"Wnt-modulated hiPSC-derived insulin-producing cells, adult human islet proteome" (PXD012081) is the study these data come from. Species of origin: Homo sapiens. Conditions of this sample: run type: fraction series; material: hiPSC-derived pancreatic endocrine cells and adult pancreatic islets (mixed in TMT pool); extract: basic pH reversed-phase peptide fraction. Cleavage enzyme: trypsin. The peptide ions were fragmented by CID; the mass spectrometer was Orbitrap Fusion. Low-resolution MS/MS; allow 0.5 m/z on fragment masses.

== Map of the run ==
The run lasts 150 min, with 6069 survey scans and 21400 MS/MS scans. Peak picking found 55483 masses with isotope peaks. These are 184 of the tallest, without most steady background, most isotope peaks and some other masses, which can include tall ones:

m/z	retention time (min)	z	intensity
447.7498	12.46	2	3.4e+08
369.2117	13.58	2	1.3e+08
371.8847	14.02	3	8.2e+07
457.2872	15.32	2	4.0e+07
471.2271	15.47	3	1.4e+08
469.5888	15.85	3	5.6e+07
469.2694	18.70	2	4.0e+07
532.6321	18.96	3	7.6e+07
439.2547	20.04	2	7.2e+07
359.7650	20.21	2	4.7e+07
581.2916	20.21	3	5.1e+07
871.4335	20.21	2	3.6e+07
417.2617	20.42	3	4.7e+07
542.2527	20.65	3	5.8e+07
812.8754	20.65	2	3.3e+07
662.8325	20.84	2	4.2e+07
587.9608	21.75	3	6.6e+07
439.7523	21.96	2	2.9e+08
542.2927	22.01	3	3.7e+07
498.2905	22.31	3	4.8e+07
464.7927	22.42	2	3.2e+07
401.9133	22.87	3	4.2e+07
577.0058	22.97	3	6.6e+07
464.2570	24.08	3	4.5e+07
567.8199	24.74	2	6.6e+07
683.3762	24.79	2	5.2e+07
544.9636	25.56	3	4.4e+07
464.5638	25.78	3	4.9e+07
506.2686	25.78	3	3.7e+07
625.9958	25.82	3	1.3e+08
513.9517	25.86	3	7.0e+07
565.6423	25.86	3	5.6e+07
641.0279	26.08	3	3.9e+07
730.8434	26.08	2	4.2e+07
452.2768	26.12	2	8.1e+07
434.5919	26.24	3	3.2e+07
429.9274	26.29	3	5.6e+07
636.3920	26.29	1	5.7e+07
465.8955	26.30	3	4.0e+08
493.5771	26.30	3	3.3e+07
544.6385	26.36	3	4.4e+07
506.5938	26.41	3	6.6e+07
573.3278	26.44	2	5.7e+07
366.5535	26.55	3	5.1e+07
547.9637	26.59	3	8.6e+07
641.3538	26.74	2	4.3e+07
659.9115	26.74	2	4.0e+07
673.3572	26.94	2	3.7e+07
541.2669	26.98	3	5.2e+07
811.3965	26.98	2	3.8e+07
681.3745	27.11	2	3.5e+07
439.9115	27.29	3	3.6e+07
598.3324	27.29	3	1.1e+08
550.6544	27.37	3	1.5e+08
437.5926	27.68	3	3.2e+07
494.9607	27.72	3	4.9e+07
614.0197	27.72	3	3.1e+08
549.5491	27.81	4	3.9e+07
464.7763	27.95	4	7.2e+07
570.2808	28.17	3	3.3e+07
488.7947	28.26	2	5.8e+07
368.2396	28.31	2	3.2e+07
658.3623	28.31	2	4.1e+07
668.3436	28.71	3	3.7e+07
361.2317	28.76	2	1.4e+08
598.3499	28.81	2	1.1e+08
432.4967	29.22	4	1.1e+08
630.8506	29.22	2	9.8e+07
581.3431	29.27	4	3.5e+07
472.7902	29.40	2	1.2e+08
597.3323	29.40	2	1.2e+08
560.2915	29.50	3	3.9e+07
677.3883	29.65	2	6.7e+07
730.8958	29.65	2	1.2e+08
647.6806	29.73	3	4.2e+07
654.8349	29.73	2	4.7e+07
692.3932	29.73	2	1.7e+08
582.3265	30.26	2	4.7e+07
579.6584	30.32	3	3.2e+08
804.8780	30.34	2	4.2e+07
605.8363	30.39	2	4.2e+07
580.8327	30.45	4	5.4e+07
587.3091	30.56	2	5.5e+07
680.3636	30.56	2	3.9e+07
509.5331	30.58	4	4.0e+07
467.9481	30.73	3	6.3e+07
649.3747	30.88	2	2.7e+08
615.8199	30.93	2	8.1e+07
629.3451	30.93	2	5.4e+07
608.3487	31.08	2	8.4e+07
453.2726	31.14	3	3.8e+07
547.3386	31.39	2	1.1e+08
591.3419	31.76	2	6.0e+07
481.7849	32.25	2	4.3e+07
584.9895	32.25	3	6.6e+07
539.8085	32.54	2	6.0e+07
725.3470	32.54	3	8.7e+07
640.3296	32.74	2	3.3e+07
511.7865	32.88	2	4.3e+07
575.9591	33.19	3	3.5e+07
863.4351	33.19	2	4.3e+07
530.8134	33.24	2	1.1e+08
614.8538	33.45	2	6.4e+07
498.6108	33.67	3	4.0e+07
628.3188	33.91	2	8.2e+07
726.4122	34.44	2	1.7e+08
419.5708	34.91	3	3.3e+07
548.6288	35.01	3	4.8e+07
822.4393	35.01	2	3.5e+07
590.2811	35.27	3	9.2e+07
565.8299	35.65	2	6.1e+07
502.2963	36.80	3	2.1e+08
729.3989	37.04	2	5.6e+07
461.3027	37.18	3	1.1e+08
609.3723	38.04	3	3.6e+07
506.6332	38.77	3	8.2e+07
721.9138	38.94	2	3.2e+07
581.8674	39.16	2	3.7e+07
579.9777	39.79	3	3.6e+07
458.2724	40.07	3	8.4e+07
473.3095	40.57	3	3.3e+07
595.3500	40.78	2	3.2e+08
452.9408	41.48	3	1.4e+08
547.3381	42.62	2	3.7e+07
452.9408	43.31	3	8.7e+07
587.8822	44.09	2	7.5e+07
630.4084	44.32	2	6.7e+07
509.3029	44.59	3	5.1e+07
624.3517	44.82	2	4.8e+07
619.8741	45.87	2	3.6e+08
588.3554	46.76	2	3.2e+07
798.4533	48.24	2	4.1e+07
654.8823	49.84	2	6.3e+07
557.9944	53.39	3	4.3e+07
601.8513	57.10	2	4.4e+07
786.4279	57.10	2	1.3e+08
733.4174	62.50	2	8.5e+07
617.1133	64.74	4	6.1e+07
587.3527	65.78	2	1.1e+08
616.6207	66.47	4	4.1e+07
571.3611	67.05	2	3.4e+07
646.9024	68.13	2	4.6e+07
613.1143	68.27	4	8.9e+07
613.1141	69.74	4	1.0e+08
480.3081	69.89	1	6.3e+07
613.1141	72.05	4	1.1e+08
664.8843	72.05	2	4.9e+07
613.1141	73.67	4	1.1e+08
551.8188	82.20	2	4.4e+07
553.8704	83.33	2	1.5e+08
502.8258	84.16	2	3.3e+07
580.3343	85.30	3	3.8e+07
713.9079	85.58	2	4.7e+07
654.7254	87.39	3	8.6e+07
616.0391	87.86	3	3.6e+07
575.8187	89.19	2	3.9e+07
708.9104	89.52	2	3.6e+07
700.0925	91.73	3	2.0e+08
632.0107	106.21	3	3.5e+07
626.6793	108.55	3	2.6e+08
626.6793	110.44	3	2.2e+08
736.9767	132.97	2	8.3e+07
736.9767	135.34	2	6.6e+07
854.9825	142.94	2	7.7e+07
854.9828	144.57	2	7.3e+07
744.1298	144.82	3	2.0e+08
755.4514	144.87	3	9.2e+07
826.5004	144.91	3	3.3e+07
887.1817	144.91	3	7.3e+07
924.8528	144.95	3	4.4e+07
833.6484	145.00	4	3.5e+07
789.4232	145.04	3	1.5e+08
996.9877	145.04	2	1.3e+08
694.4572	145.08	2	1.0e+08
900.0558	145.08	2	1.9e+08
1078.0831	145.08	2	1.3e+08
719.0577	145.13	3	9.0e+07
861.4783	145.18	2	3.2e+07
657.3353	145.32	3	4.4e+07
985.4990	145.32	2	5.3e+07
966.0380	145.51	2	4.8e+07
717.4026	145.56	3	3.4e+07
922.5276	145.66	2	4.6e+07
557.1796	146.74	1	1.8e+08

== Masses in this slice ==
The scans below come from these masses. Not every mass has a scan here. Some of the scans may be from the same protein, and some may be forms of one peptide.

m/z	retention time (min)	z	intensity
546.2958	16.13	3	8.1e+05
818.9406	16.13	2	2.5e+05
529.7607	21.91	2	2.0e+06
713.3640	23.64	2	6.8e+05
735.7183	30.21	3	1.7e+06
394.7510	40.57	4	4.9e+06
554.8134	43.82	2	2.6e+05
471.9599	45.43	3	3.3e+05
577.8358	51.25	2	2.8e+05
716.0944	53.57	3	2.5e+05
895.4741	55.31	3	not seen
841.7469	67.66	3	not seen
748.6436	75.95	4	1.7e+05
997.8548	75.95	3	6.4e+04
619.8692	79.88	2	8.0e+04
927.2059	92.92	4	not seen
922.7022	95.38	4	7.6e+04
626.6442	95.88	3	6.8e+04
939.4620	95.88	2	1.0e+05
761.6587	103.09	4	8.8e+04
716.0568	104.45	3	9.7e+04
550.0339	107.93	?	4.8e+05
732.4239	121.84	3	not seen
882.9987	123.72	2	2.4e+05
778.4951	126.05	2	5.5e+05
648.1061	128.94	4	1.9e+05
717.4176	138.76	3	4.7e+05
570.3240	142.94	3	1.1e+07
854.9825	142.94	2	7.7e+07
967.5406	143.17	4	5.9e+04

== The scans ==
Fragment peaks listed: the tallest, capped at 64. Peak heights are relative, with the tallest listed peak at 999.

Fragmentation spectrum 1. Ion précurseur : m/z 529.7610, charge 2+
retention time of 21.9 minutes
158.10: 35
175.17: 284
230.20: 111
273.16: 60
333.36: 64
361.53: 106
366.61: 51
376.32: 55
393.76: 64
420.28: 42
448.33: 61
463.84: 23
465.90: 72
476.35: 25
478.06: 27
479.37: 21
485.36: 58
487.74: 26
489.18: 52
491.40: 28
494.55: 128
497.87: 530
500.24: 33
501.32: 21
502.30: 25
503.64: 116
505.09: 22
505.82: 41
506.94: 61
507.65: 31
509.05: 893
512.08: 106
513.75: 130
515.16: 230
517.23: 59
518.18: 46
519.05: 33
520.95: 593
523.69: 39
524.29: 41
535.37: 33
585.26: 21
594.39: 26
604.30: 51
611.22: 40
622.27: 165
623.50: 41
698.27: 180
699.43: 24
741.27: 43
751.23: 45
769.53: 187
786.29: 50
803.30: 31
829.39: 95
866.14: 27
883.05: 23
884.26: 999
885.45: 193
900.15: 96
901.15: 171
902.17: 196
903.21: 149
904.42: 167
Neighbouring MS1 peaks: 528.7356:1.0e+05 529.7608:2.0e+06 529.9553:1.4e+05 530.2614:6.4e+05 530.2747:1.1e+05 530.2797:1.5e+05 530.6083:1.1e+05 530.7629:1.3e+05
Putative IDs:
#1 [TMT6plex]-MSSSFDR, probability 0.99
From: Myelin expression factor 2 (MYEF2, Q9P2K5)
Peak labels: 158.10 y(1)-NH3 | 175.17 y(1) | 273.16 y(2)-NH3 | 333.36 a(1) | 448.33 b(2) | 517.23 b(3)-H2O | 520.95 prec-H2O²⁺ | 524.29 y(4) | 535.37 b(3) | 604.30 b(4)-H2O | 611.22 y(5) | 622.27 b(4) | 698.27 y(6) | 699.43 y(6) 13C | 769.53 b(5) | 884.26 b(6) | 885.45 b(6) 13C

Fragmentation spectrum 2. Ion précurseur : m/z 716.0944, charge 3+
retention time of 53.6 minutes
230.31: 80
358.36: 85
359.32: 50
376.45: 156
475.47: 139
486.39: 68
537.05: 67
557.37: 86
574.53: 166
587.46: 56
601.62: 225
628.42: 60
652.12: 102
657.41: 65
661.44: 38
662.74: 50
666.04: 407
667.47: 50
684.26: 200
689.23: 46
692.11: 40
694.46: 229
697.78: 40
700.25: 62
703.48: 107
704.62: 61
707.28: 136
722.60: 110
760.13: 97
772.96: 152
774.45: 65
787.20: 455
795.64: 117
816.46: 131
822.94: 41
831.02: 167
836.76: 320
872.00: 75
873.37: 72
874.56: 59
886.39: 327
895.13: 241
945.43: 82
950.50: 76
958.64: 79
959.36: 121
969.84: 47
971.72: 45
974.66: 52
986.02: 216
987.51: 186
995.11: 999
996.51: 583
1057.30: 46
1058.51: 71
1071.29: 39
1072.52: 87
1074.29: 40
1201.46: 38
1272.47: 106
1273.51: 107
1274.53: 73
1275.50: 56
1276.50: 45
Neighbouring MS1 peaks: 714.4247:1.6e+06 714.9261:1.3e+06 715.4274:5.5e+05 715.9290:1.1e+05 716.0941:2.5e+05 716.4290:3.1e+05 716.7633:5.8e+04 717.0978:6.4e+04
Putative IDs:
#1 [TMT6plex]-QQAASK[TMT6plex]EELEVVK[TMT6plex], probability 0.99
From: Rab GTPase-activating protein 1-like, isoform 10 (RABGAP1L, B7ZAP0)
Peak labels: 376.45 y(1) | 475.47 y(2) | 486.39 b(2) | 537.05 b(6)²⁺ | 557.37 b(3) | 574.53 y(3) | 601.62 b(7)²⁺ | 628.42 b(4) | 666.04 b(8)²⁺ | 703.48 y(4) | 704.62 y(4) 13C | 722.60 b(9)²⁺ | 760.13 y(9)²⁺ | 787.20 b(10)²⁺ | 795.64 y(10)²⁺ | 816.46 y(5) | 831.02 y(11)²⁺ | 836.76 b(11)²⁺ | 886.39 b(12)²⁺ | 895.13 y(12)²⁺ | 945.43 y(6) | 1072.52 b(6)

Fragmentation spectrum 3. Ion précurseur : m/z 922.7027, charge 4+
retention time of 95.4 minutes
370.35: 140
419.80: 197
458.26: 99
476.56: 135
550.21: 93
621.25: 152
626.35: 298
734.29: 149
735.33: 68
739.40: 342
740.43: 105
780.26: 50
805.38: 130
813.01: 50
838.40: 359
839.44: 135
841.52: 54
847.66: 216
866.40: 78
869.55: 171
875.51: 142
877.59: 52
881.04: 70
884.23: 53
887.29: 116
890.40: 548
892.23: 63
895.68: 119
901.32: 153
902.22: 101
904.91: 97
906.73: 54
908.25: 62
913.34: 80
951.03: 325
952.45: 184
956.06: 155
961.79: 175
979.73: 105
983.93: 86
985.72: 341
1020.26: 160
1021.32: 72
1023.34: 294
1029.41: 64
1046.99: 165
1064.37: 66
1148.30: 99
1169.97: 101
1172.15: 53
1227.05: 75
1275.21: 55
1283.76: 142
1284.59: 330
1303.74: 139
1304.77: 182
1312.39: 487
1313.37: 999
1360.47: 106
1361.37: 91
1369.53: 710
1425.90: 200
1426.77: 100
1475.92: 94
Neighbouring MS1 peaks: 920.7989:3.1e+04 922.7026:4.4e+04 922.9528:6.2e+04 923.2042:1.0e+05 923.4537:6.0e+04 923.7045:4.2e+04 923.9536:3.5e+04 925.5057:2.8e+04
Putative IDs:
#1 [TMT6plex]-NNPAIVIIGNNGQIHYDHQN[Ammonia-loss]DGASQALASC[Carbamidomethyl]QR, probability 0.35
#2 [TMT6plex]-NNPAIVIIGNNGQ[Ammonia-loss]IHYDHQNDGASQALASC[Carbamidomethyl]QR, probability 0.10
#3 [TMT6plex]-NNPAIVIIGNN[Ammonia-loss]GQIHYDHQNDGASQALASC[Carbamidomethyl]QR, probability 0.10
#4 [TMT6plex]-NNPAIVIIGNNGQIHYDHQ[Ammonia-loss]NDGASQALASC[Carbamidomethyl]QR, probability 0.05
The site of the modification is ambiguous.
From: Protein ERGIC-53 (LMAN1, P49257), if the peptide is right
Peak labels under the best match: 370.35 b(5)²⁺ | 419.80 b(6)²⁺ | 458.26 b(2) | 550.21 y(4) | 621.25 y(5) | 626.35 b(4) | 734.29 y(6) | 735.33 y(6) 13C | 739.40 b(5) | 740.43 b(5) 13C | 780.26 y(21)³⁺ | 805.38 y(7) | 838.40 b(6) | 839.44 b(6) 13C | 847.66 b(21)³⁺ | 866.40 b(22)³⁺ | 875.51 y(24)³⁺ | 890.40 b(23)³⁺ | 913.34 y(25)³⁺ or b(24)-H2O³⁺ | 951.03 y(26)³⁺ | 952.45 y(17)²⁺ | 961.79 b(25)³⁺ | 983.93 y(27)³⁺ | 985.72 b(26)³⁺ | 1046.99 b(28)³⁺ | 1169.97 y(21)²⁺ | 1172.15 b(31)³⁺ | 1227.05 y(22)²⁺ | 1275.21 y(23)-H2O²⁺ | 1303.74 y(24)-H2O²⁺ | 1312.39 y(24)²⁺ | 1360.47 y(13) | 1361.37 y(13) 13C | 1369.53 y(25)²⁺ | 1425.90 y(26)²⁺

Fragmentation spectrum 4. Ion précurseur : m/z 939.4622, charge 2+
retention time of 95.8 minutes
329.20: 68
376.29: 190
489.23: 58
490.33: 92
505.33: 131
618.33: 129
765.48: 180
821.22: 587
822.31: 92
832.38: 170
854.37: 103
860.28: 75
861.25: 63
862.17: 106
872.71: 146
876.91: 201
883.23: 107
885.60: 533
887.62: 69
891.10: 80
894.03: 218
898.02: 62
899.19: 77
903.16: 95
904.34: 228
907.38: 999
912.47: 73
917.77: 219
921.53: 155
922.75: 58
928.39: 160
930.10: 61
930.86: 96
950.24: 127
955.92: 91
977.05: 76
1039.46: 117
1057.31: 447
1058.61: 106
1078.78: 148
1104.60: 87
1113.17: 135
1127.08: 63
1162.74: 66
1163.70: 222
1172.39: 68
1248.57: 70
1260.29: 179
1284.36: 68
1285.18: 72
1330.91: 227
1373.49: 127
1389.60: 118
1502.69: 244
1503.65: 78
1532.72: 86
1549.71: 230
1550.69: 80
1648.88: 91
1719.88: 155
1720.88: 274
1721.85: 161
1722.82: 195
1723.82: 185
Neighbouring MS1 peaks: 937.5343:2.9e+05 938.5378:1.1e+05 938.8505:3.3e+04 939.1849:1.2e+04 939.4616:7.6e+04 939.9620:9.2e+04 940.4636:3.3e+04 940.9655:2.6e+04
Putative IDs:
#1 [TMT6plex]-VC[Carbamidomethyl]GC[Carbamidomethyl]DEYFLEK[TMT6plex], probability 0.99
From: Phosphatidylinositol 4,5-bisphosphate 3-kinase catalytic subunit alpha isoform (PIK3CA, P42336)
Peak labels: 329.20 b(1) | 376.29 y(1) | 489.23 b(2) | 505.33 y(2) | 618.33 y(3) | 765.48 y(4) | 821.22 b(5) | 822.31 b(5) 13C | 928.39 y(5) | 950.24 b(6) | 1039.46 y(6)-H2O | 1057.31 y(6) | 1113.17 b(7) | 1172.39 y(7) | 1260.29 b(8) | 1373.49 b(9) | 1389.60 y(9) | 1502.69 b(10) | 1503.65 b(10) 13C | 1549.71 y(10) | 1550.69 y(10) 13C

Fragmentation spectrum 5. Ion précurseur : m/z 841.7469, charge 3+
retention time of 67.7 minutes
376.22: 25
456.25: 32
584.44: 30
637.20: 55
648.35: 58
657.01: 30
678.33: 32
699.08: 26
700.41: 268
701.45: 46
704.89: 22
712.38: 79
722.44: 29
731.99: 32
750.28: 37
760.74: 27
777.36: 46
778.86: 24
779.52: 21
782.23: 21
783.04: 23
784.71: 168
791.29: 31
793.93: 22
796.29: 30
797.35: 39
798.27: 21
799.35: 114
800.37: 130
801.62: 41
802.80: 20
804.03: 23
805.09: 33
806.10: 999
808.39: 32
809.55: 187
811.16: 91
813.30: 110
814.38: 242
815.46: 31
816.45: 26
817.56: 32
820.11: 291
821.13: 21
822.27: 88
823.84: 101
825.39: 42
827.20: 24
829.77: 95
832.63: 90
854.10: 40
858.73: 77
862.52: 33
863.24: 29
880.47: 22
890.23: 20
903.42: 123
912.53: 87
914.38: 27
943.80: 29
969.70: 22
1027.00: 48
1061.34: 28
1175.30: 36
Putative IDs: no peptide assigned

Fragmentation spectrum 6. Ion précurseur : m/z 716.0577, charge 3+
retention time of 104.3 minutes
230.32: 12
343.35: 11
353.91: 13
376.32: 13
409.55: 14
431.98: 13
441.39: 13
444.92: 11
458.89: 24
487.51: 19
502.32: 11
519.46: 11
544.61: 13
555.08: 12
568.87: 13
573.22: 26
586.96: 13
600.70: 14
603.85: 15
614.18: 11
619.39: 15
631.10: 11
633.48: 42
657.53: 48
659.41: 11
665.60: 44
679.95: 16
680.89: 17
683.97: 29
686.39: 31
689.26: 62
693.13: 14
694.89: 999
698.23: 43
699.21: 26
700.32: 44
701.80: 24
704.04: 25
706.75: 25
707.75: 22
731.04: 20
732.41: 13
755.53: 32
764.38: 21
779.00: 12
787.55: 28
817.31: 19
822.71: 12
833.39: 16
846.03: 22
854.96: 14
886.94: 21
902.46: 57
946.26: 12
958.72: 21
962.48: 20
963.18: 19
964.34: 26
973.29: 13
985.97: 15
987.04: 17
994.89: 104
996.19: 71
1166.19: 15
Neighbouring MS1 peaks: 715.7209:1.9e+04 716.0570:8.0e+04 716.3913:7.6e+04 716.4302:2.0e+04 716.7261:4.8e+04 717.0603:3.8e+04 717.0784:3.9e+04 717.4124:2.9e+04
Putative IDs:
#1 [TMT6plex]-K[TMT6plex]FM[Oxidation]VGYEMLAQAQR, probability 0.98
From: Galactose-1-phosphate uridylyltransferase (GALT, P07902)
Peak labels: 573.22 y(5) | 633.48 y(11)²⁺ | 665.60 b(7)²⁺ | 686.39 y(6) | 706.75 y(12)²⁺ | 787.55 b(9)²⁺ | 886.94 b(11)²⁺

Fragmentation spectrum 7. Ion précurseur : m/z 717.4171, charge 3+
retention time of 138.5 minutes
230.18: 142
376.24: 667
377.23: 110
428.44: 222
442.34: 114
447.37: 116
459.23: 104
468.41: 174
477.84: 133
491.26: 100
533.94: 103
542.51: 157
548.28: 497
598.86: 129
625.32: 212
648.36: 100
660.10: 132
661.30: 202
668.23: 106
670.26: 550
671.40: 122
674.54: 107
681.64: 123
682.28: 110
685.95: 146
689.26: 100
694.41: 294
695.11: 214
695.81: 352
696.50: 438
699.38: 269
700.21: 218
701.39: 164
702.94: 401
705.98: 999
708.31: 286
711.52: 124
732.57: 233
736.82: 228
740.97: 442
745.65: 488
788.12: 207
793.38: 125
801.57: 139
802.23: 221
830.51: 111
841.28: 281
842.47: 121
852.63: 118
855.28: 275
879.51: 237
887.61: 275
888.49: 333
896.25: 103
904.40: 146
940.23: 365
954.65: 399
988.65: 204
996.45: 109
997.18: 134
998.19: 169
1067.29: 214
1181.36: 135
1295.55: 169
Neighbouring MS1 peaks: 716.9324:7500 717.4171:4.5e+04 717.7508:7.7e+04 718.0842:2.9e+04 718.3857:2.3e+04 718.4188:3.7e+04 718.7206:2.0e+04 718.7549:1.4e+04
Putative IDs:
#1 [TMT6plex]-LVLDGNLLNNHGLGDK[TMT6plex], probability 0.99
From: Leucine-rich repeat transmembrane protein FLRT3 (FLRT3, Q9NZU0)
Peak labels: 376.24 y(1) | 377.23 y(1) 13C | 442.34 b(2) | 491.26 y(2) | 542.51 y(8)²⁺ | 548.28 y(3) | 598.86 y(9)²⁺ | 648.36 b(10)²⁺ | 661.30 y(4) | 670.26 b(4) | 671.40 b(4) 13C | 711.52 prec-H2O³⁺ | 740.97 y(12)²⁺ | 745.65 b(12)²⁺ | 802.23 b(13)²⁺ | 830.51 b(14)²⁺ | 841.28 b(6) | 842.47 b(6) 13C | 855.28 y(6) | 904.40 y(15)²⁺ | 954.65 b(7) | 1181.36 b(9) | 1295.55 b(10)

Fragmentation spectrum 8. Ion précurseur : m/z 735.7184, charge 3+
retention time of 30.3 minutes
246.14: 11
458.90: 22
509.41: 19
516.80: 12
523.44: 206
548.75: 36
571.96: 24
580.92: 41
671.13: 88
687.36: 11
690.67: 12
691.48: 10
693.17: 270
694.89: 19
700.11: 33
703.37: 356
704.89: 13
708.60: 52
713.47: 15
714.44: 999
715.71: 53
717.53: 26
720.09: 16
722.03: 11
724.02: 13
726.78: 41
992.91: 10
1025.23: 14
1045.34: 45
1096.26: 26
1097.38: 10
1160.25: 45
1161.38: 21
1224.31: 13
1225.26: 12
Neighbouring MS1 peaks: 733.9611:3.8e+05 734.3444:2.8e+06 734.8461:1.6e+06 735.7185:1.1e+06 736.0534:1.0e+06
Putative IDs:
#1 [TMT6plex]-EEK[TMT6plex]AEPPQAM[Oxidation]NALM[Oxidation]R, probability 0.90
From: Interleukin enhancer-binding factor 3 (ILF3, Q12906)
Peak labels: 458.90 b(4)²⁺ | 523.44 b(5)²⁺ | 580.92 y(10)²⁺

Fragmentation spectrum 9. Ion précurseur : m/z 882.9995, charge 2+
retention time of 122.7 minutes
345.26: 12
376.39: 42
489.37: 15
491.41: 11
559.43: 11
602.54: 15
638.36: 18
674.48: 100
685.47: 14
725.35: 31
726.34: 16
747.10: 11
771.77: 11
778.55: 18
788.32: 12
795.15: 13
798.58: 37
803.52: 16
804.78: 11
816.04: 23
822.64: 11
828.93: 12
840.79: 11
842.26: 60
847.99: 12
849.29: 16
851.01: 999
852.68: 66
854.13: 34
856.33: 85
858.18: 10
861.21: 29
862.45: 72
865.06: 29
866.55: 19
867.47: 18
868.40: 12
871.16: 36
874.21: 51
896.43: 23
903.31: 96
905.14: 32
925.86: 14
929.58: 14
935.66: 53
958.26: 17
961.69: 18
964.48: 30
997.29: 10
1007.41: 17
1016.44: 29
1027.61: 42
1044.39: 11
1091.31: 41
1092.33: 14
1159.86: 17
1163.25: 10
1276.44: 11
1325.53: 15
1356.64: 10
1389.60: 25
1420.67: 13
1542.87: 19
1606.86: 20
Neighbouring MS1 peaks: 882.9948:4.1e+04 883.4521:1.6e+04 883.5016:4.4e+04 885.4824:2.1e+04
Putative IDs:
#1 [TMT6plex]-DTLDNDIM[Oxidation]LIK[TMT6plex], probability 0.90
From: Trypsin-3 (PRSS3, P35030)
Peak labels: 674.48 b(4) | 788.32 b(5) | 862.45 y(5) | 903.31 b(6) | 1016.44 b(7) | 1389.60 b(10)

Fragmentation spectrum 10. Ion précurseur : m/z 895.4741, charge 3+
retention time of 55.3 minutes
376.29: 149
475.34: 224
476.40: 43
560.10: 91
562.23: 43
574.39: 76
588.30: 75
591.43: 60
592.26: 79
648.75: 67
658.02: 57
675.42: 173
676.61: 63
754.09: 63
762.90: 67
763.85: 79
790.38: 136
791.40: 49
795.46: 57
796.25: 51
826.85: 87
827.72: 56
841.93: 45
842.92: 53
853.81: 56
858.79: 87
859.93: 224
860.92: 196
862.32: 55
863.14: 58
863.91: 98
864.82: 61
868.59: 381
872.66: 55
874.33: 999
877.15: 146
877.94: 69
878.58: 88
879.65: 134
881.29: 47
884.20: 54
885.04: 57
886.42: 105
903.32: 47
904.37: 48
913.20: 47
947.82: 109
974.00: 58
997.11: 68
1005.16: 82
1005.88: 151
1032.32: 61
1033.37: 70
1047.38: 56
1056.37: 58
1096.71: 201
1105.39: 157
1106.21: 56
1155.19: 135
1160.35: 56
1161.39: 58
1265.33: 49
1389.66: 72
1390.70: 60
Putative IDs:
#1 [TMT6plex]-GAGM[Oxidation]P[Oxidation]GQHGQITQQELDTVVK[TMT6plex], probability 0.85
From: Protein ERGIC-53 (LMAN1, P49257)
Peak labels: 376.29 y(1) | 475.34 y(2) | 476.40 y(2) 13C | 562.23 b(4) | 574.39 y(3) | 675.42 y(4) | 676.61 y(4) 13C | 762.90 b(13)²⁺ | 790.38 y(5) | 791.40 y(5) 13C | 826.85 b(14)²⁺ | 886.42 y(6)-NH3 | 913.20 y(14)²⁺ | 947.82 b(16)²⁺ | 1005.88 y(16)²⁺ or b(17)²⁺ | 1096.71 b(19)-H2O²⁺ | 1105.39 b(19)²⁺ | 1155.19 b(20)²⁺ or y(19)-H2O²⁺ | 1389.66 y(10) | 1390.70 y(10) 13C

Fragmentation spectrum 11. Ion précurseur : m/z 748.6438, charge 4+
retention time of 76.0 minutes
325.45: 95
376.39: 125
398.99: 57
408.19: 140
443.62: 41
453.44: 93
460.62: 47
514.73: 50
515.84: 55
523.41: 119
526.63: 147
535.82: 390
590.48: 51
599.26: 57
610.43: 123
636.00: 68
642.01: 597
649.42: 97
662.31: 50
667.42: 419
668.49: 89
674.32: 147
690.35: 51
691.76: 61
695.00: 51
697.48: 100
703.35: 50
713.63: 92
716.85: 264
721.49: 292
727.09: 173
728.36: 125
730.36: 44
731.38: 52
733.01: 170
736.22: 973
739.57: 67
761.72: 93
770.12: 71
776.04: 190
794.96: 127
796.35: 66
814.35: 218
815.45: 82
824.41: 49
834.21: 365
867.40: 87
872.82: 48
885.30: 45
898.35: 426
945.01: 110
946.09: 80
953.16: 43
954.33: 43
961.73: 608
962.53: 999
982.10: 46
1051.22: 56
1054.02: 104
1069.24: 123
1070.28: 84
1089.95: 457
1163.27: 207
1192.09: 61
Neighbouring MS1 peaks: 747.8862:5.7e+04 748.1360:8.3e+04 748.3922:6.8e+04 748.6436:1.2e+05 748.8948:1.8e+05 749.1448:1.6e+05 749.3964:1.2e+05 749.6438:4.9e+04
Putative IDs:
#1 [TMT6plex]-TTSFAESC[Carbamidomethyl]K[TMT6plex]PVQQPSAFGSM[Oxidation]K[TMT6plex], probability 0.99
From: Glycogen synthase kinase-3 beta (GSK3B, P49841)
Peak labels: 376.39 y(1) | 523.41 y(2) | 610.43 y(3) | 649.42 y(4)-H2O | 667.42 y(4) | 668.49 y(4) 13C | 736.22 b(9)²⁺ | 761.72 y(12)²⁺ | 814.35 y(5) | 815.45 y(5) 13C | 834.21 b(11)²⁺ | 898.35 b(12)²⁺ | 953.16 b(13)-H2O²⁺ | 1054.02 b(15)²⁺ | 1089.95 b(16)²⁺ | 1163.27 b(17)²⁺

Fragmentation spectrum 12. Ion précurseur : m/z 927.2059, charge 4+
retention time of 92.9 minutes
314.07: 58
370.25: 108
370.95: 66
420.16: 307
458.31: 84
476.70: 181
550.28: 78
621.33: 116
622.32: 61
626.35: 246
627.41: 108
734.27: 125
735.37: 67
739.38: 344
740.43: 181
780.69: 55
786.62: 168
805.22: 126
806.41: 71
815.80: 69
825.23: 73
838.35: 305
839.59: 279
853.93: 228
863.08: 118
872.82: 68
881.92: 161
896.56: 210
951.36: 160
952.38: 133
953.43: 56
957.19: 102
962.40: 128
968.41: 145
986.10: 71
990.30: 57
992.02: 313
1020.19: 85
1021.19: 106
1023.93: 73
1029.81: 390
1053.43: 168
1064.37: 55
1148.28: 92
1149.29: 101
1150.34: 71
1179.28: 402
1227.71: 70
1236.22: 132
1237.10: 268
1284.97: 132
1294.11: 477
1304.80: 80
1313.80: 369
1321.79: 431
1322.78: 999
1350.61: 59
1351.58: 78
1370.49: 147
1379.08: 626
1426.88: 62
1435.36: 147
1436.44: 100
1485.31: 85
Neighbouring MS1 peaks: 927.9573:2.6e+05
Putative IDs:
#1 [TMT6plex]-NNPAIVIIGNN[Deamidated]GQIHYDHQNDGASQALASC[Carbamidomethyl]QR, probability 0.45
#2 [TMT6plex]-NNPAIVIIGNNGQIHYDHQN[Deamidated]DGASQALASC[Carbamidomethyl]QR, probability 0.20
#3 [TMT6plex]-NNPAIVIIGN[Deamidated]NGQIHYDHQNDGASQALASC[Carbamidomethyl]QR, probability 0.15
#4 [TMT6plex]-NNPAIVIIGNNGQIHYDHQNDGASQ[Deamidated]ALASC[Carbamidomethyl]QR, probability 0.05
The site of the modification is ambiguous.
From: Protein ERGIC-53 (LMAN1, P49257)
Peak labels under the best match: 370.25 b(5)²⁺ | 458.31 b(2) | 550.28 y(4) | 621.33 y(5) | 622.32 y(5) 13C | 626.35 b(4) | 627.41 b(4) 13C | 734.27 y(6) | 735.37 y(6) 13C | 739.38 b(5) | 740.43 b(5) 13C | 805.22 y(7) | 806.41 y(7) 13C | 838.35 b(6) | 951.36 b(7) | 1020.19 y(9) or y(18)-H2O²⁺ | 1029.81 y(18)²⁺ | 1064.37 b(8) | 1148.28 y(11) | 1236.22 y(22)²⁺ | 1321.79 y(24)²⁺ | 1350.61 b(11)

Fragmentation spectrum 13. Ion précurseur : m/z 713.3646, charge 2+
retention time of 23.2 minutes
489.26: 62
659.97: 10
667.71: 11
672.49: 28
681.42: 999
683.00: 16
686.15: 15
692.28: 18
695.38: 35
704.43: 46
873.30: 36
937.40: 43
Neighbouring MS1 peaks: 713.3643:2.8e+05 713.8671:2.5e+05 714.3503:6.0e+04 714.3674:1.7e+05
Putative IDs:
#1 [TMT6plex]-SSGM[Oxidation]TLDNISR, probability 0.60
From: NADPH-dependent 3-demethoxyubiquinone 3-hydroxylase, mitochondrial (COQ7, Q99807), if the peptide is right
Peak labels: 489.26 y(4) | 681.42 a(5) | 704.43 prec-H2O²⁺ | 937.40 b(7)

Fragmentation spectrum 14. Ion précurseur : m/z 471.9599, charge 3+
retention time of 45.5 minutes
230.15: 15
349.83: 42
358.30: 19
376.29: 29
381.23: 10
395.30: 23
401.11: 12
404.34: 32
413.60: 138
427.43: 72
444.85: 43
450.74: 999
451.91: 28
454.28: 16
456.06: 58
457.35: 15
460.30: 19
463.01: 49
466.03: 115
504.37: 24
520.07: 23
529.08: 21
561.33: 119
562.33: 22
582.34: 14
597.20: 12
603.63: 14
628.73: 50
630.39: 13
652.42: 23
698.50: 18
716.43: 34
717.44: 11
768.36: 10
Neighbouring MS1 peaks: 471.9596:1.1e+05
Putative IDs:
#1 [TMT6plex]-LLM[Oxidation]LHGQK[TMT6plex], probability 0.99
From: Periodic tryptophan protein 2 homolog (PWP2, Q15269)
Peak labels: 376.29 y(1) | 427.43 b(5)²⁺ | 456.06 b(6)²⁺ | 466.03 prec-H2O³⁺ | 504.37 y(2) | 520.07 b(7)²⁺ | 561.33 y(3) | 562.33 y(3) 13C | 716.43 b(4) | 717.44 b(4) 13C

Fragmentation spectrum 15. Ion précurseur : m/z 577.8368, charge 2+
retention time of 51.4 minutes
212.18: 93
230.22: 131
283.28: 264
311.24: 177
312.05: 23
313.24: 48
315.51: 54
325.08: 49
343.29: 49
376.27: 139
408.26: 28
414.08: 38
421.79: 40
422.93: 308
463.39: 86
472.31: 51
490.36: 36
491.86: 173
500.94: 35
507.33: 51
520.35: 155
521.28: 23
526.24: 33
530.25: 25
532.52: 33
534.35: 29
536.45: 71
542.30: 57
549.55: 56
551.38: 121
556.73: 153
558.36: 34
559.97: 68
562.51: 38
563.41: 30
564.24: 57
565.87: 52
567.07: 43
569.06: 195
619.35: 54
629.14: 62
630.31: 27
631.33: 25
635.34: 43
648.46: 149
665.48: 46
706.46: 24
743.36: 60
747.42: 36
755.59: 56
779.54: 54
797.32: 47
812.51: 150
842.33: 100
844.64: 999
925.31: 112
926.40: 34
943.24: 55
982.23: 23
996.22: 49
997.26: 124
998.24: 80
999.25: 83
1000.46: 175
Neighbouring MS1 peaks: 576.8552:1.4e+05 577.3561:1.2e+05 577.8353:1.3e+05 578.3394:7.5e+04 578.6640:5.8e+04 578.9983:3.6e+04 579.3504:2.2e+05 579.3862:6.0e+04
Putative IDs: no confident match

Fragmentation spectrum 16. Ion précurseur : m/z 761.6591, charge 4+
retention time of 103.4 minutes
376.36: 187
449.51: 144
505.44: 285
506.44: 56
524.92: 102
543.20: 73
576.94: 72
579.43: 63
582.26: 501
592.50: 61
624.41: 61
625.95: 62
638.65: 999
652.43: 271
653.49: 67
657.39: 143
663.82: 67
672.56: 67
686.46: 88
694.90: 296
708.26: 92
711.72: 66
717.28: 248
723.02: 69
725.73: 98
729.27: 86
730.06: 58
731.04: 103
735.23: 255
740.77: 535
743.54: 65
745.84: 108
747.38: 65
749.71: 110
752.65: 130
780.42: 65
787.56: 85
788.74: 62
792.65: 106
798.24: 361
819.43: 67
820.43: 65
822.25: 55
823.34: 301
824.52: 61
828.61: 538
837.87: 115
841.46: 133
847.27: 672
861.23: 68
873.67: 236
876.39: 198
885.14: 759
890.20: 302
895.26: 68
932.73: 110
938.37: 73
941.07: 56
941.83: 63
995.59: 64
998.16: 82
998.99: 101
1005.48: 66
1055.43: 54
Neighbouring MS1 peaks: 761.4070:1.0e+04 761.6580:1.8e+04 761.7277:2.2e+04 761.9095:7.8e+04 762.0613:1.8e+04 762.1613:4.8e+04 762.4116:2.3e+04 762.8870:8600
Putative IDs:
#1 [TMT6plex]-HLVDEPQN[Deamidated]LIK[TMT6plex]QNC[Carbamidomethyl]DQFEK[TMT6plex], probability 0.45
#2 [TMT6plex]-HLVDEPQNLIK[TMT6plex]QN[Deamidated]C[Carbamidomethyl]DQFEK[TMT6plex], probability 0.30
#3 [TMT6plex]-HLVDEPQNLIK[TMT6plex]Q[Deamidated]NC[Carbamidomethyl]DQFEK[TMT6plex], probability 0.15
#4 [TMT6plex]-HLVDEPQ[Deamidated]NLIK[TMT6plex]QNC[Carbamidomethyl]DQFEK[TMT6plex], probability 0.10
The site of the modification is ambiguous.
From: Albumin (ALB, P02769, Bos taurus), a common contaminant
Peak labels under the best match: 376.36 y(1) | 505.44 y(2) | 506.44 y(2) 13C | 524.92 b(7)²⁺ | 579.43 b(3) | 582.26 b(8)²⁺ | 638.65 b(9)²⁺ | 652.43 y(3) | 653.49 y(3) 13C | 686.46 b(10)-H2O²⁺ | 717.28 b(14)³⁺ | 780.42 y(4) | 798.24 b(16)³⁺ | 823.34 b(5) | 824.52 b(5) 13C | 847.27 b(17)³⁺ | 890.20 b(18)³⁺ | 938.37 b(12)²⁺ | 941.07 y(11)²⁺ | 998.99 y(12)²⁺ | 1055.43 y(6)

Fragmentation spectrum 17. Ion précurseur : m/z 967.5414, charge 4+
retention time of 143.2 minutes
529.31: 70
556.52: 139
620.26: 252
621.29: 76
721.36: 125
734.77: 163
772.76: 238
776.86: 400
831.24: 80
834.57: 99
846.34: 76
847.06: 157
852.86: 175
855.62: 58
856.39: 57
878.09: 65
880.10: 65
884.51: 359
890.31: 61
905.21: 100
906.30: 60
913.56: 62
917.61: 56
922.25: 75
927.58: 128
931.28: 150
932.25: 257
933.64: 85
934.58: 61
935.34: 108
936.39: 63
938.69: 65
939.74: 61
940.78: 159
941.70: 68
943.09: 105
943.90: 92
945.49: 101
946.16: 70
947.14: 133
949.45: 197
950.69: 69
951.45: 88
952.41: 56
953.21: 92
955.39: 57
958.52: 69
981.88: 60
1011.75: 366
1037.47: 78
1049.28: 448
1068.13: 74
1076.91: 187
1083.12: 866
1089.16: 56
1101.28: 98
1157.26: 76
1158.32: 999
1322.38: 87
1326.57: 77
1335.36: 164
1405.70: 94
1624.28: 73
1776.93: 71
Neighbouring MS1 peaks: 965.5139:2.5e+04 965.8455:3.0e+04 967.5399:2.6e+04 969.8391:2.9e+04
Putative IDs:
#1 [TMT6plex]-K[TMT6plex]PK[TMT6plex]NEN[Deamidated]PVDYTVQIPPSTTYAITPM[Oxidation]K[TMT6plex] with an M+1 precursor, probability 0.25
#2 [TMT6plex]-K[TMT6plex]PK[TMT6plex]N[Deamidated]ENPVDYTVQIPPSTTYAITPM[Oxidation]K[TMT6plex] with an M+1 precursor, probability 0.20
#3 [TMT6plex]-K[TMT6plex]PK[TMT6plex]NENPVDYTVQ[Deamidated]IPPSTTYAITPM[Oxidation]K[TMT6plex] with an M+1 precursor, probability 0.05
From: Interleukin enhancer-binding factor 3 (ILF3, Q12906), if the peptide is right
Peak labels under the best match: 620.26 y(3) | 621.29 y(3) 13C | 721.36 y(4) | 734.77 b(13)³⁺ | 772.76 b(14)³⁺ | 776.86 y(12)²⁺ | 834.57 y(5) | 933.64 b(19)³⁺ | 1011.75 b(21)³⁺ | 1037.47 b(12)²⁺ | 1049.28 b(22)³⁺ | 1083.12 b(23)³⁺ | 1158.32 b(14)²⁺

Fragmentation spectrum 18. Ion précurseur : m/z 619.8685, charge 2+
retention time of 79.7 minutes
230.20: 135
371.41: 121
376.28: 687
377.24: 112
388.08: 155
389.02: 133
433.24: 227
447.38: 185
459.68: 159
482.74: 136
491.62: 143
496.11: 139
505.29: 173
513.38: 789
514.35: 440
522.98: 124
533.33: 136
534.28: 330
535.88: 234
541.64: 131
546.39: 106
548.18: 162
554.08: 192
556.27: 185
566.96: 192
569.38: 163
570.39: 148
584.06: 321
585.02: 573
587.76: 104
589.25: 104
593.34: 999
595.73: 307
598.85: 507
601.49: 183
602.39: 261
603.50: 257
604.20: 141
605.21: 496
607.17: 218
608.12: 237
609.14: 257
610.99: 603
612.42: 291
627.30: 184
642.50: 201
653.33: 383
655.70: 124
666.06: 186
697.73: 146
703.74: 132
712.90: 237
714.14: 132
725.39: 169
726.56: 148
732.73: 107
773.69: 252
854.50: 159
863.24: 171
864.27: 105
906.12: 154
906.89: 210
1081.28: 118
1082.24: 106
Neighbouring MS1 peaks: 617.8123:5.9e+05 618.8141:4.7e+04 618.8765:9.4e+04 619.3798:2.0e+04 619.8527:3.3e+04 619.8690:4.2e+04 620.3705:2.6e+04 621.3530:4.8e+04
Putative IDs:
#1 [Acetyl]-TLQELVHK[TMT6plex], probability 0.99
From: Beta-alanine-activating enzyme (AASDH, Q4L235)
Peak labels: 376.28 y(1) | 377.24 y(1) 13C | 513.38 y(2) | 610.99 prec-H2O²⁺ | 612.42 y(3) | 627.30 b(5) | 725.39 y(4) | 854.50 y(5)

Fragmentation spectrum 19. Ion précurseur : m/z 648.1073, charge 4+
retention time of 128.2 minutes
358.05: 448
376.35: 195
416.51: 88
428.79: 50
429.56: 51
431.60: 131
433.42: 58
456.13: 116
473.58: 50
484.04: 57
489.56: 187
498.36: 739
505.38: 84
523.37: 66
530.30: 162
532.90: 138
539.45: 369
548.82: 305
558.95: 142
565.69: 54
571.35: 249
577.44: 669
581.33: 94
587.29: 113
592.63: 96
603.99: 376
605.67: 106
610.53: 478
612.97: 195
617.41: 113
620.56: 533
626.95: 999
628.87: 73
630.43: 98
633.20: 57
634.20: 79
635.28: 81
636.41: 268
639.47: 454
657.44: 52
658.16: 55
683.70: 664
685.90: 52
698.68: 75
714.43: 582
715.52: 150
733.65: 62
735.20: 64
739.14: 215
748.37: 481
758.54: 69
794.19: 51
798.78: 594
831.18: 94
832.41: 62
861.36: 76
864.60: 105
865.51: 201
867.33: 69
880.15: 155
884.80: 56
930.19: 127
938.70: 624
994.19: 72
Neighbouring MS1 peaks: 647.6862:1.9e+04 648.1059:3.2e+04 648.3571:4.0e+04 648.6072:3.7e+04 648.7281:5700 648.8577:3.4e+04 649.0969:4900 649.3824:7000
Putative IDs:
#1 [TMT6plex]-EM[Oxidation]NPNYTEFK[TMT6plex]FPQIK[TMT6plex], probability 0.98
From: Glycogen synthase kinase-3 beta (GSK3B, P49841) (or a close relative)
Peak labels: 358.05 y(4)²⁺ | 376.35 y(1) | 431.60 y(5)²⁺ | 489.56 y(2) | 532.90 y(9)³⁺ | 539.45 b(7)-H2O²⁺ | 587.29 y(10)³⁺ | 603.99 b(8)-H2O²⁺ | 612.97 b(8)²⁺ | 617.41 y(3) | 620.56 b(3) | 683.70 y(7)²⁺ | 714.43 y(4) | 715.52 y(4) 13C | 748.37 y(8)²⁺ | 798.78 y(9)²⁺ | 880.15 y(10)²⁺ | 938.70 b(11)²⁺

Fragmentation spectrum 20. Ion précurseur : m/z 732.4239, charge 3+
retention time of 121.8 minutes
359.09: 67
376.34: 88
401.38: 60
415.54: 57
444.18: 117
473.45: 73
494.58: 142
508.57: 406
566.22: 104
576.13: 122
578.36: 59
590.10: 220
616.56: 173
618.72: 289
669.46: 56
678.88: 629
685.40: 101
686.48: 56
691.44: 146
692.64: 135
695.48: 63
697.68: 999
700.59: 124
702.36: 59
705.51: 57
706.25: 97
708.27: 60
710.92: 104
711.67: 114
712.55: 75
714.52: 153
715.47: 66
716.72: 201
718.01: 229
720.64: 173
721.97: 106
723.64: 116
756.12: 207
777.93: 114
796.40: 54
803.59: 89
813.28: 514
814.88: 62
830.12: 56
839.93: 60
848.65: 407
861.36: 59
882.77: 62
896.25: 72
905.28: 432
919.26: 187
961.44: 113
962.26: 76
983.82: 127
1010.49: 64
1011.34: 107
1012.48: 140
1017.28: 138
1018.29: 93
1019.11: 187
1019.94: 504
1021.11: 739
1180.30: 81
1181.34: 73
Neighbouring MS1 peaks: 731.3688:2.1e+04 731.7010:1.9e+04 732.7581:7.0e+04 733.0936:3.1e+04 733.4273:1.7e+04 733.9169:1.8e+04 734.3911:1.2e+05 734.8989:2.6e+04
Putative IDs:
#1 [TMT6plex]-EK[TMT6plex]LGEYGFQNALIVR, probability 0.99
From: Albumin (ALB, P02769, Bos taurus), a common contaminant
Peak labels: 359.09 b(1) | 618.72 b(7)²⁺ | 685.40 y(6) | 686.48 y(6) 13C | 756.12 b(9)²⁺ | 796.40 y(7)-NH3 | 813.28 y(7) | 848.65 b(11)²⁺ | 905.28 b(12)²⁺ | 919.26 y(14)²⁺ | 961.44 b(13)²⁺ | 1011.34 b(14)²⁺ | 1017.28 y(9) | 1018.29 y(9) 13C | 1180.30 y(10) | 1181.34 y(10) 13C

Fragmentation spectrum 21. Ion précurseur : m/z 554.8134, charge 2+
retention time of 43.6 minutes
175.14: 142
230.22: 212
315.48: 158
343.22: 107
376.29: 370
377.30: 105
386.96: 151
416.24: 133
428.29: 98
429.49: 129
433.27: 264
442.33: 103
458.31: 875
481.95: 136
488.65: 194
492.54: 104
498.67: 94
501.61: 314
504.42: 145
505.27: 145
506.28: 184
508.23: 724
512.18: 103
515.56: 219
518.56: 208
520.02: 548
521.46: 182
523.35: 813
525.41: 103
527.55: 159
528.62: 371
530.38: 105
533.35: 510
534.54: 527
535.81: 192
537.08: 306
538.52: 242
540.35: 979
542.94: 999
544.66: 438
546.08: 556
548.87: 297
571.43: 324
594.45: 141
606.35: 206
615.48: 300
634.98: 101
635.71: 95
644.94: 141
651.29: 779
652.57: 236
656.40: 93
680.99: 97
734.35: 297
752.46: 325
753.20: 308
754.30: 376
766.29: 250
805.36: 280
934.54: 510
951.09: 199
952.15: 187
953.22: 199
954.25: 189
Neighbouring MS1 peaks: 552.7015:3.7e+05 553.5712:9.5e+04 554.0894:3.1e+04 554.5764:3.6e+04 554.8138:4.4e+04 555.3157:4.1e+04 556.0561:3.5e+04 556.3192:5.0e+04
Putative IDs:
#1 [TMT6plex]-IDIYAER, probability 0.80
From: ATPase MORC2 (MORC2, Q9Y6X9), if the peptide is right
Peak labels: 175.14 y(1) | 343.22 b(1) | 458.31 b(2) | 546.08 prec-H2O²⁺ | 571.43 b(3) | 651.29 y(5) | 734.35 b(4) | 766.29 y(6) | 805.36 b(5) | 934.54 b(6)

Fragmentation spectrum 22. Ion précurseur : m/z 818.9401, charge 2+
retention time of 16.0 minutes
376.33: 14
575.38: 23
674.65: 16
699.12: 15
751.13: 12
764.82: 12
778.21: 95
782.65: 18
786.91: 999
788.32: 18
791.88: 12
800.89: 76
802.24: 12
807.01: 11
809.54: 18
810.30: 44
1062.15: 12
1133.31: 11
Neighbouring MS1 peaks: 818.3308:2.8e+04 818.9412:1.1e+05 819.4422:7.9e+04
Putative IDs:
#1 [TMT6plex]-NM[Oxidation]SQEQVAQK[TMT6plex], probability 0.90
From: Nondiscriminating glutamyl-tRNA synthetase EARS2, mitochondrial (EARS2, Q5JPH6)
Peak labels: 575.38 y(3)

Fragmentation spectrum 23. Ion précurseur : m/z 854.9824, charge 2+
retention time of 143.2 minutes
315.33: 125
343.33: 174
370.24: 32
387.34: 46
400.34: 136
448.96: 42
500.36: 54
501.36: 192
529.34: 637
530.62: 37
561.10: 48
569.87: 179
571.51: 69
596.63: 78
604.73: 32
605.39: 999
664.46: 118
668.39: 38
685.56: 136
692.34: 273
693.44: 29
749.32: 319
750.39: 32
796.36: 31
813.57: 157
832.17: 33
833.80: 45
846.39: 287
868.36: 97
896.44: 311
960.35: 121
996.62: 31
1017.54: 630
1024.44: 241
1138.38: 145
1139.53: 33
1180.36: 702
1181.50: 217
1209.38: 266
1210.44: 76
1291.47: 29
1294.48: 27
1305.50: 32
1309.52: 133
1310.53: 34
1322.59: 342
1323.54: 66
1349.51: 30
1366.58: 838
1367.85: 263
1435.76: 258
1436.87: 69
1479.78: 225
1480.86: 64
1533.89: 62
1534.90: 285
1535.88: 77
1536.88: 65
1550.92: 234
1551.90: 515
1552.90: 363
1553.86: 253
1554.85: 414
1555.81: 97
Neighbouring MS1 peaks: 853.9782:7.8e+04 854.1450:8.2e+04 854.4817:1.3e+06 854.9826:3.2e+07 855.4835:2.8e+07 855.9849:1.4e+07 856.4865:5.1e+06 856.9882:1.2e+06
Against scan 20, the neutral mass is about 486.30 Da lighter. Shared peaks include scan 20's y(6), y(7), y(9) and y(10).
Putative IDs:
#1 [TMT6plex]-LGEYGFQNALIVR, probability 0.99
From: Albumin (ALB, P02769, Bos taurus), a common contaminant
Peak labels: 315.33 a(1) | 343.33 b(1) or y(6)²⁺ | 370.24 y(3)-NH3 | 387.34 y(3) | 400.34 b(2) | 500.36 y(4) | 501.36 a(3) | 529.34 b(3) | 571.51 y(5) | 664.46 a(4) | 668.39 y(6)-NH3 | 685.56 y(6) | 692.34 b(4) | 693.44 b(4) 13C | 749.32 b(5) | 750.39 b(5) 13C | 796.36 y(7)-NH3 | 813.57 y(7) | 868.36 a(6) | 896.44 b(6) | 960.35 y(8) | 996.62 a(7) | 1017.54 y(9) | 1024.44 b(7) | 1138.38 b(8) | 1139.53 b(8) 13C | 1180.36 y(10) | 1181.50 y(10) 13C | 1209.38 b(9) | 1210.44 b(9) 13C | 1305.50 b(10)-NH3 | 1309.52 y(11) | 1310.53 y(11) 13C | 1322.59 b(10) | 1323.54 b(10) 13C | 1349.51 y(12)-NH3 | 1366.58 y(12) | 1435.76 b(11) | 1436.87 b(11) 13C | 1534.90 b(12) | 1535.88 b(12) 13C

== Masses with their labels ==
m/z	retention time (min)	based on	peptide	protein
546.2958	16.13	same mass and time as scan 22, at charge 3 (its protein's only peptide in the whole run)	[TMT6plex]-NM[Oxidation]SQEQVAQK[TMT6plex]	EARS2 (rests on one peptide)
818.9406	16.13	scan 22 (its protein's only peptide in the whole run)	[TMT6plex]-NM[Oxidation]SQEQVAQK[TMT6plex]	EARS2 (rests on one peptide)
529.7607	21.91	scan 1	[TMT6plex]-MSSSFDR	MYEF2
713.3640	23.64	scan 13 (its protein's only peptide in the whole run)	[TMT6plex]-SSGM[Oxidation]TLDNISR (uncertain)	COQ7, if the peptide is right (rests on one peptide)
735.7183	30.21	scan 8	[TMT6plex]-EEK[TMT6plex]AEPPQAM[Oxidation]NALM[Oxidation]R	ILF3
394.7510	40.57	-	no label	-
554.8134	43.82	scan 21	[TMT6plex]-IDIYAER (uncertain)	MORC2, if the peptide is right
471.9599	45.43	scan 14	[TMT6plex]-LLM[Oxidation]LHGQK[TMT6plex]	PWP2
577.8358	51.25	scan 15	no label	-
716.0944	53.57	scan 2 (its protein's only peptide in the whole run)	[TMT6plex]-QQAASK[TMT6plex]EELEVVK[TMT6plex]	RABGAP1L (rests on one peptide)
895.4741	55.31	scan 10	[TMT6plex]-GAGM[Oxidation]P[Oxidation]GQHGQITQQELDTVVK[TMT6plex]	LMAN1
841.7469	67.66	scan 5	no label	-
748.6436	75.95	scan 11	[TMT6plex]-TTSFAESC[Carbamidomethyl]K[TMT6plex]PVQQPSAFGSM[Oxidation]K[TMT6plex]	GSK3B
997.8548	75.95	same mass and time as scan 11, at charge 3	[TMT6plex]-TTSFAESC[Carbamidomethyl]K[TMT6plex]PVQQPSAFGSM[Oxidation]K[TMT6plex]	GSK3B
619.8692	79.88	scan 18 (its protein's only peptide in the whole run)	[Acetyl]-TLQELVHK[TMT6plex]	AASDH (rests on one peptide)
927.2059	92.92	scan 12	[TMT6plex]-NNPAIVIIGNN[Deamidated]GQIHYDHQNDGASQALASC[Carbamidomethyl]QR (site uncertain)	LMAN1
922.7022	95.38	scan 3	[TMT6plex]-NNPAIVIIGNNGQIHYDHQN[Ammonia-loss]DGASQALASC[Carbamidomethyl]QR (only a guess)	LMAN1, if the peptide is right
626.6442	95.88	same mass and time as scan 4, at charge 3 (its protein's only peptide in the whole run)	[TMT6plex]-VC[Carbamidomethyl]GC[Carbamidomethyl]DEYFLEK[TMT6plex]	PIK3CA (rests on one peptide)
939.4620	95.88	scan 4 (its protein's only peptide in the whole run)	[TMT6plex]-VC[Carbamidomethyl]GC[Carbamidomethyl]DEYFLEK[TMT6plex]	PIK3CA (rests on one peptide)
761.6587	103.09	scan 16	[TMT6plex]-HLVDEPQN[Deamidated]LIK[TMT6plex]QNC[Carbamidomethyl]DQFEK[TMT6plex] (site uncertain)	ALB of Bos taurus, a contaminant
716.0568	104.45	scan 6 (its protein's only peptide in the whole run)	[TMT6plex]-K[TMT6plex]FM[Oxidation]VGYEMLAQAQR	GALT (rests on one peptide)
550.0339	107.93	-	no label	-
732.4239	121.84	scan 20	[TMT6plex]-EK[TMT6plex]LGEYGFQNALIVR	ALB of Bos taurus, a contaminant
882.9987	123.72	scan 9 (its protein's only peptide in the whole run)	[TMT6plex]-DTLDNDIM[Oxidation]LIK[TMT6plex]	PRSS3 (rests on one peptide)
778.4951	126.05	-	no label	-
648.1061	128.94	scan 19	[TMT6plex]-EM[Oxidation]NPNYTEFK[TMT6plex]FPQIK[TMT6plex]	GSK3B (or a close relative)
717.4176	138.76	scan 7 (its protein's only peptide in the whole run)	[TMT6plex]-LVLDGNLLNNHGLGDK[TMT6plex]	FLRT3 (rests on one peptide)
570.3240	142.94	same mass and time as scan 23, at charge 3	[TMT6plex]-LGEYGFQNALIVR	ALB of Bos taurus, a contaminant
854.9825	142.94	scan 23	[TMT6plex]-LGEYGFQNALIVR	ALB of Bos taurus, a contaminant
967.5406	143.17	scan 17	[TMT6plex]-K[TMT6plex]PK[TMT6plex]NEN[Deamidated]PVDYTVQIPPSTTYAITPM[Oxidation]K[TMT6plex] with an M+1 precursor (only a guess)	ILF3, if the peptide is right

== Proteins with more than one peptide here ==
- Scans 10 and 12: 2 peptides of Protein ERGIC-53 (LMAN1, P49257). These scans cover residues 161-192 and 374-394 of its 510 residues. Scan 3 may belong here too.
- Scans 11 and 19: 2 peptides of Glycogen synthase kinase-3 beta (GSK3B, P49841). These scans cover residues 7-27 and 283-297 of its 420 residues. 1 of the peptides could also come from a close relative.
- Scans 16, 20 and 23: 3 peptides of Albumin (ALB, P02769, Bos taurus), a common contaminant. These scans cover residues 402-433 of its 607 residues.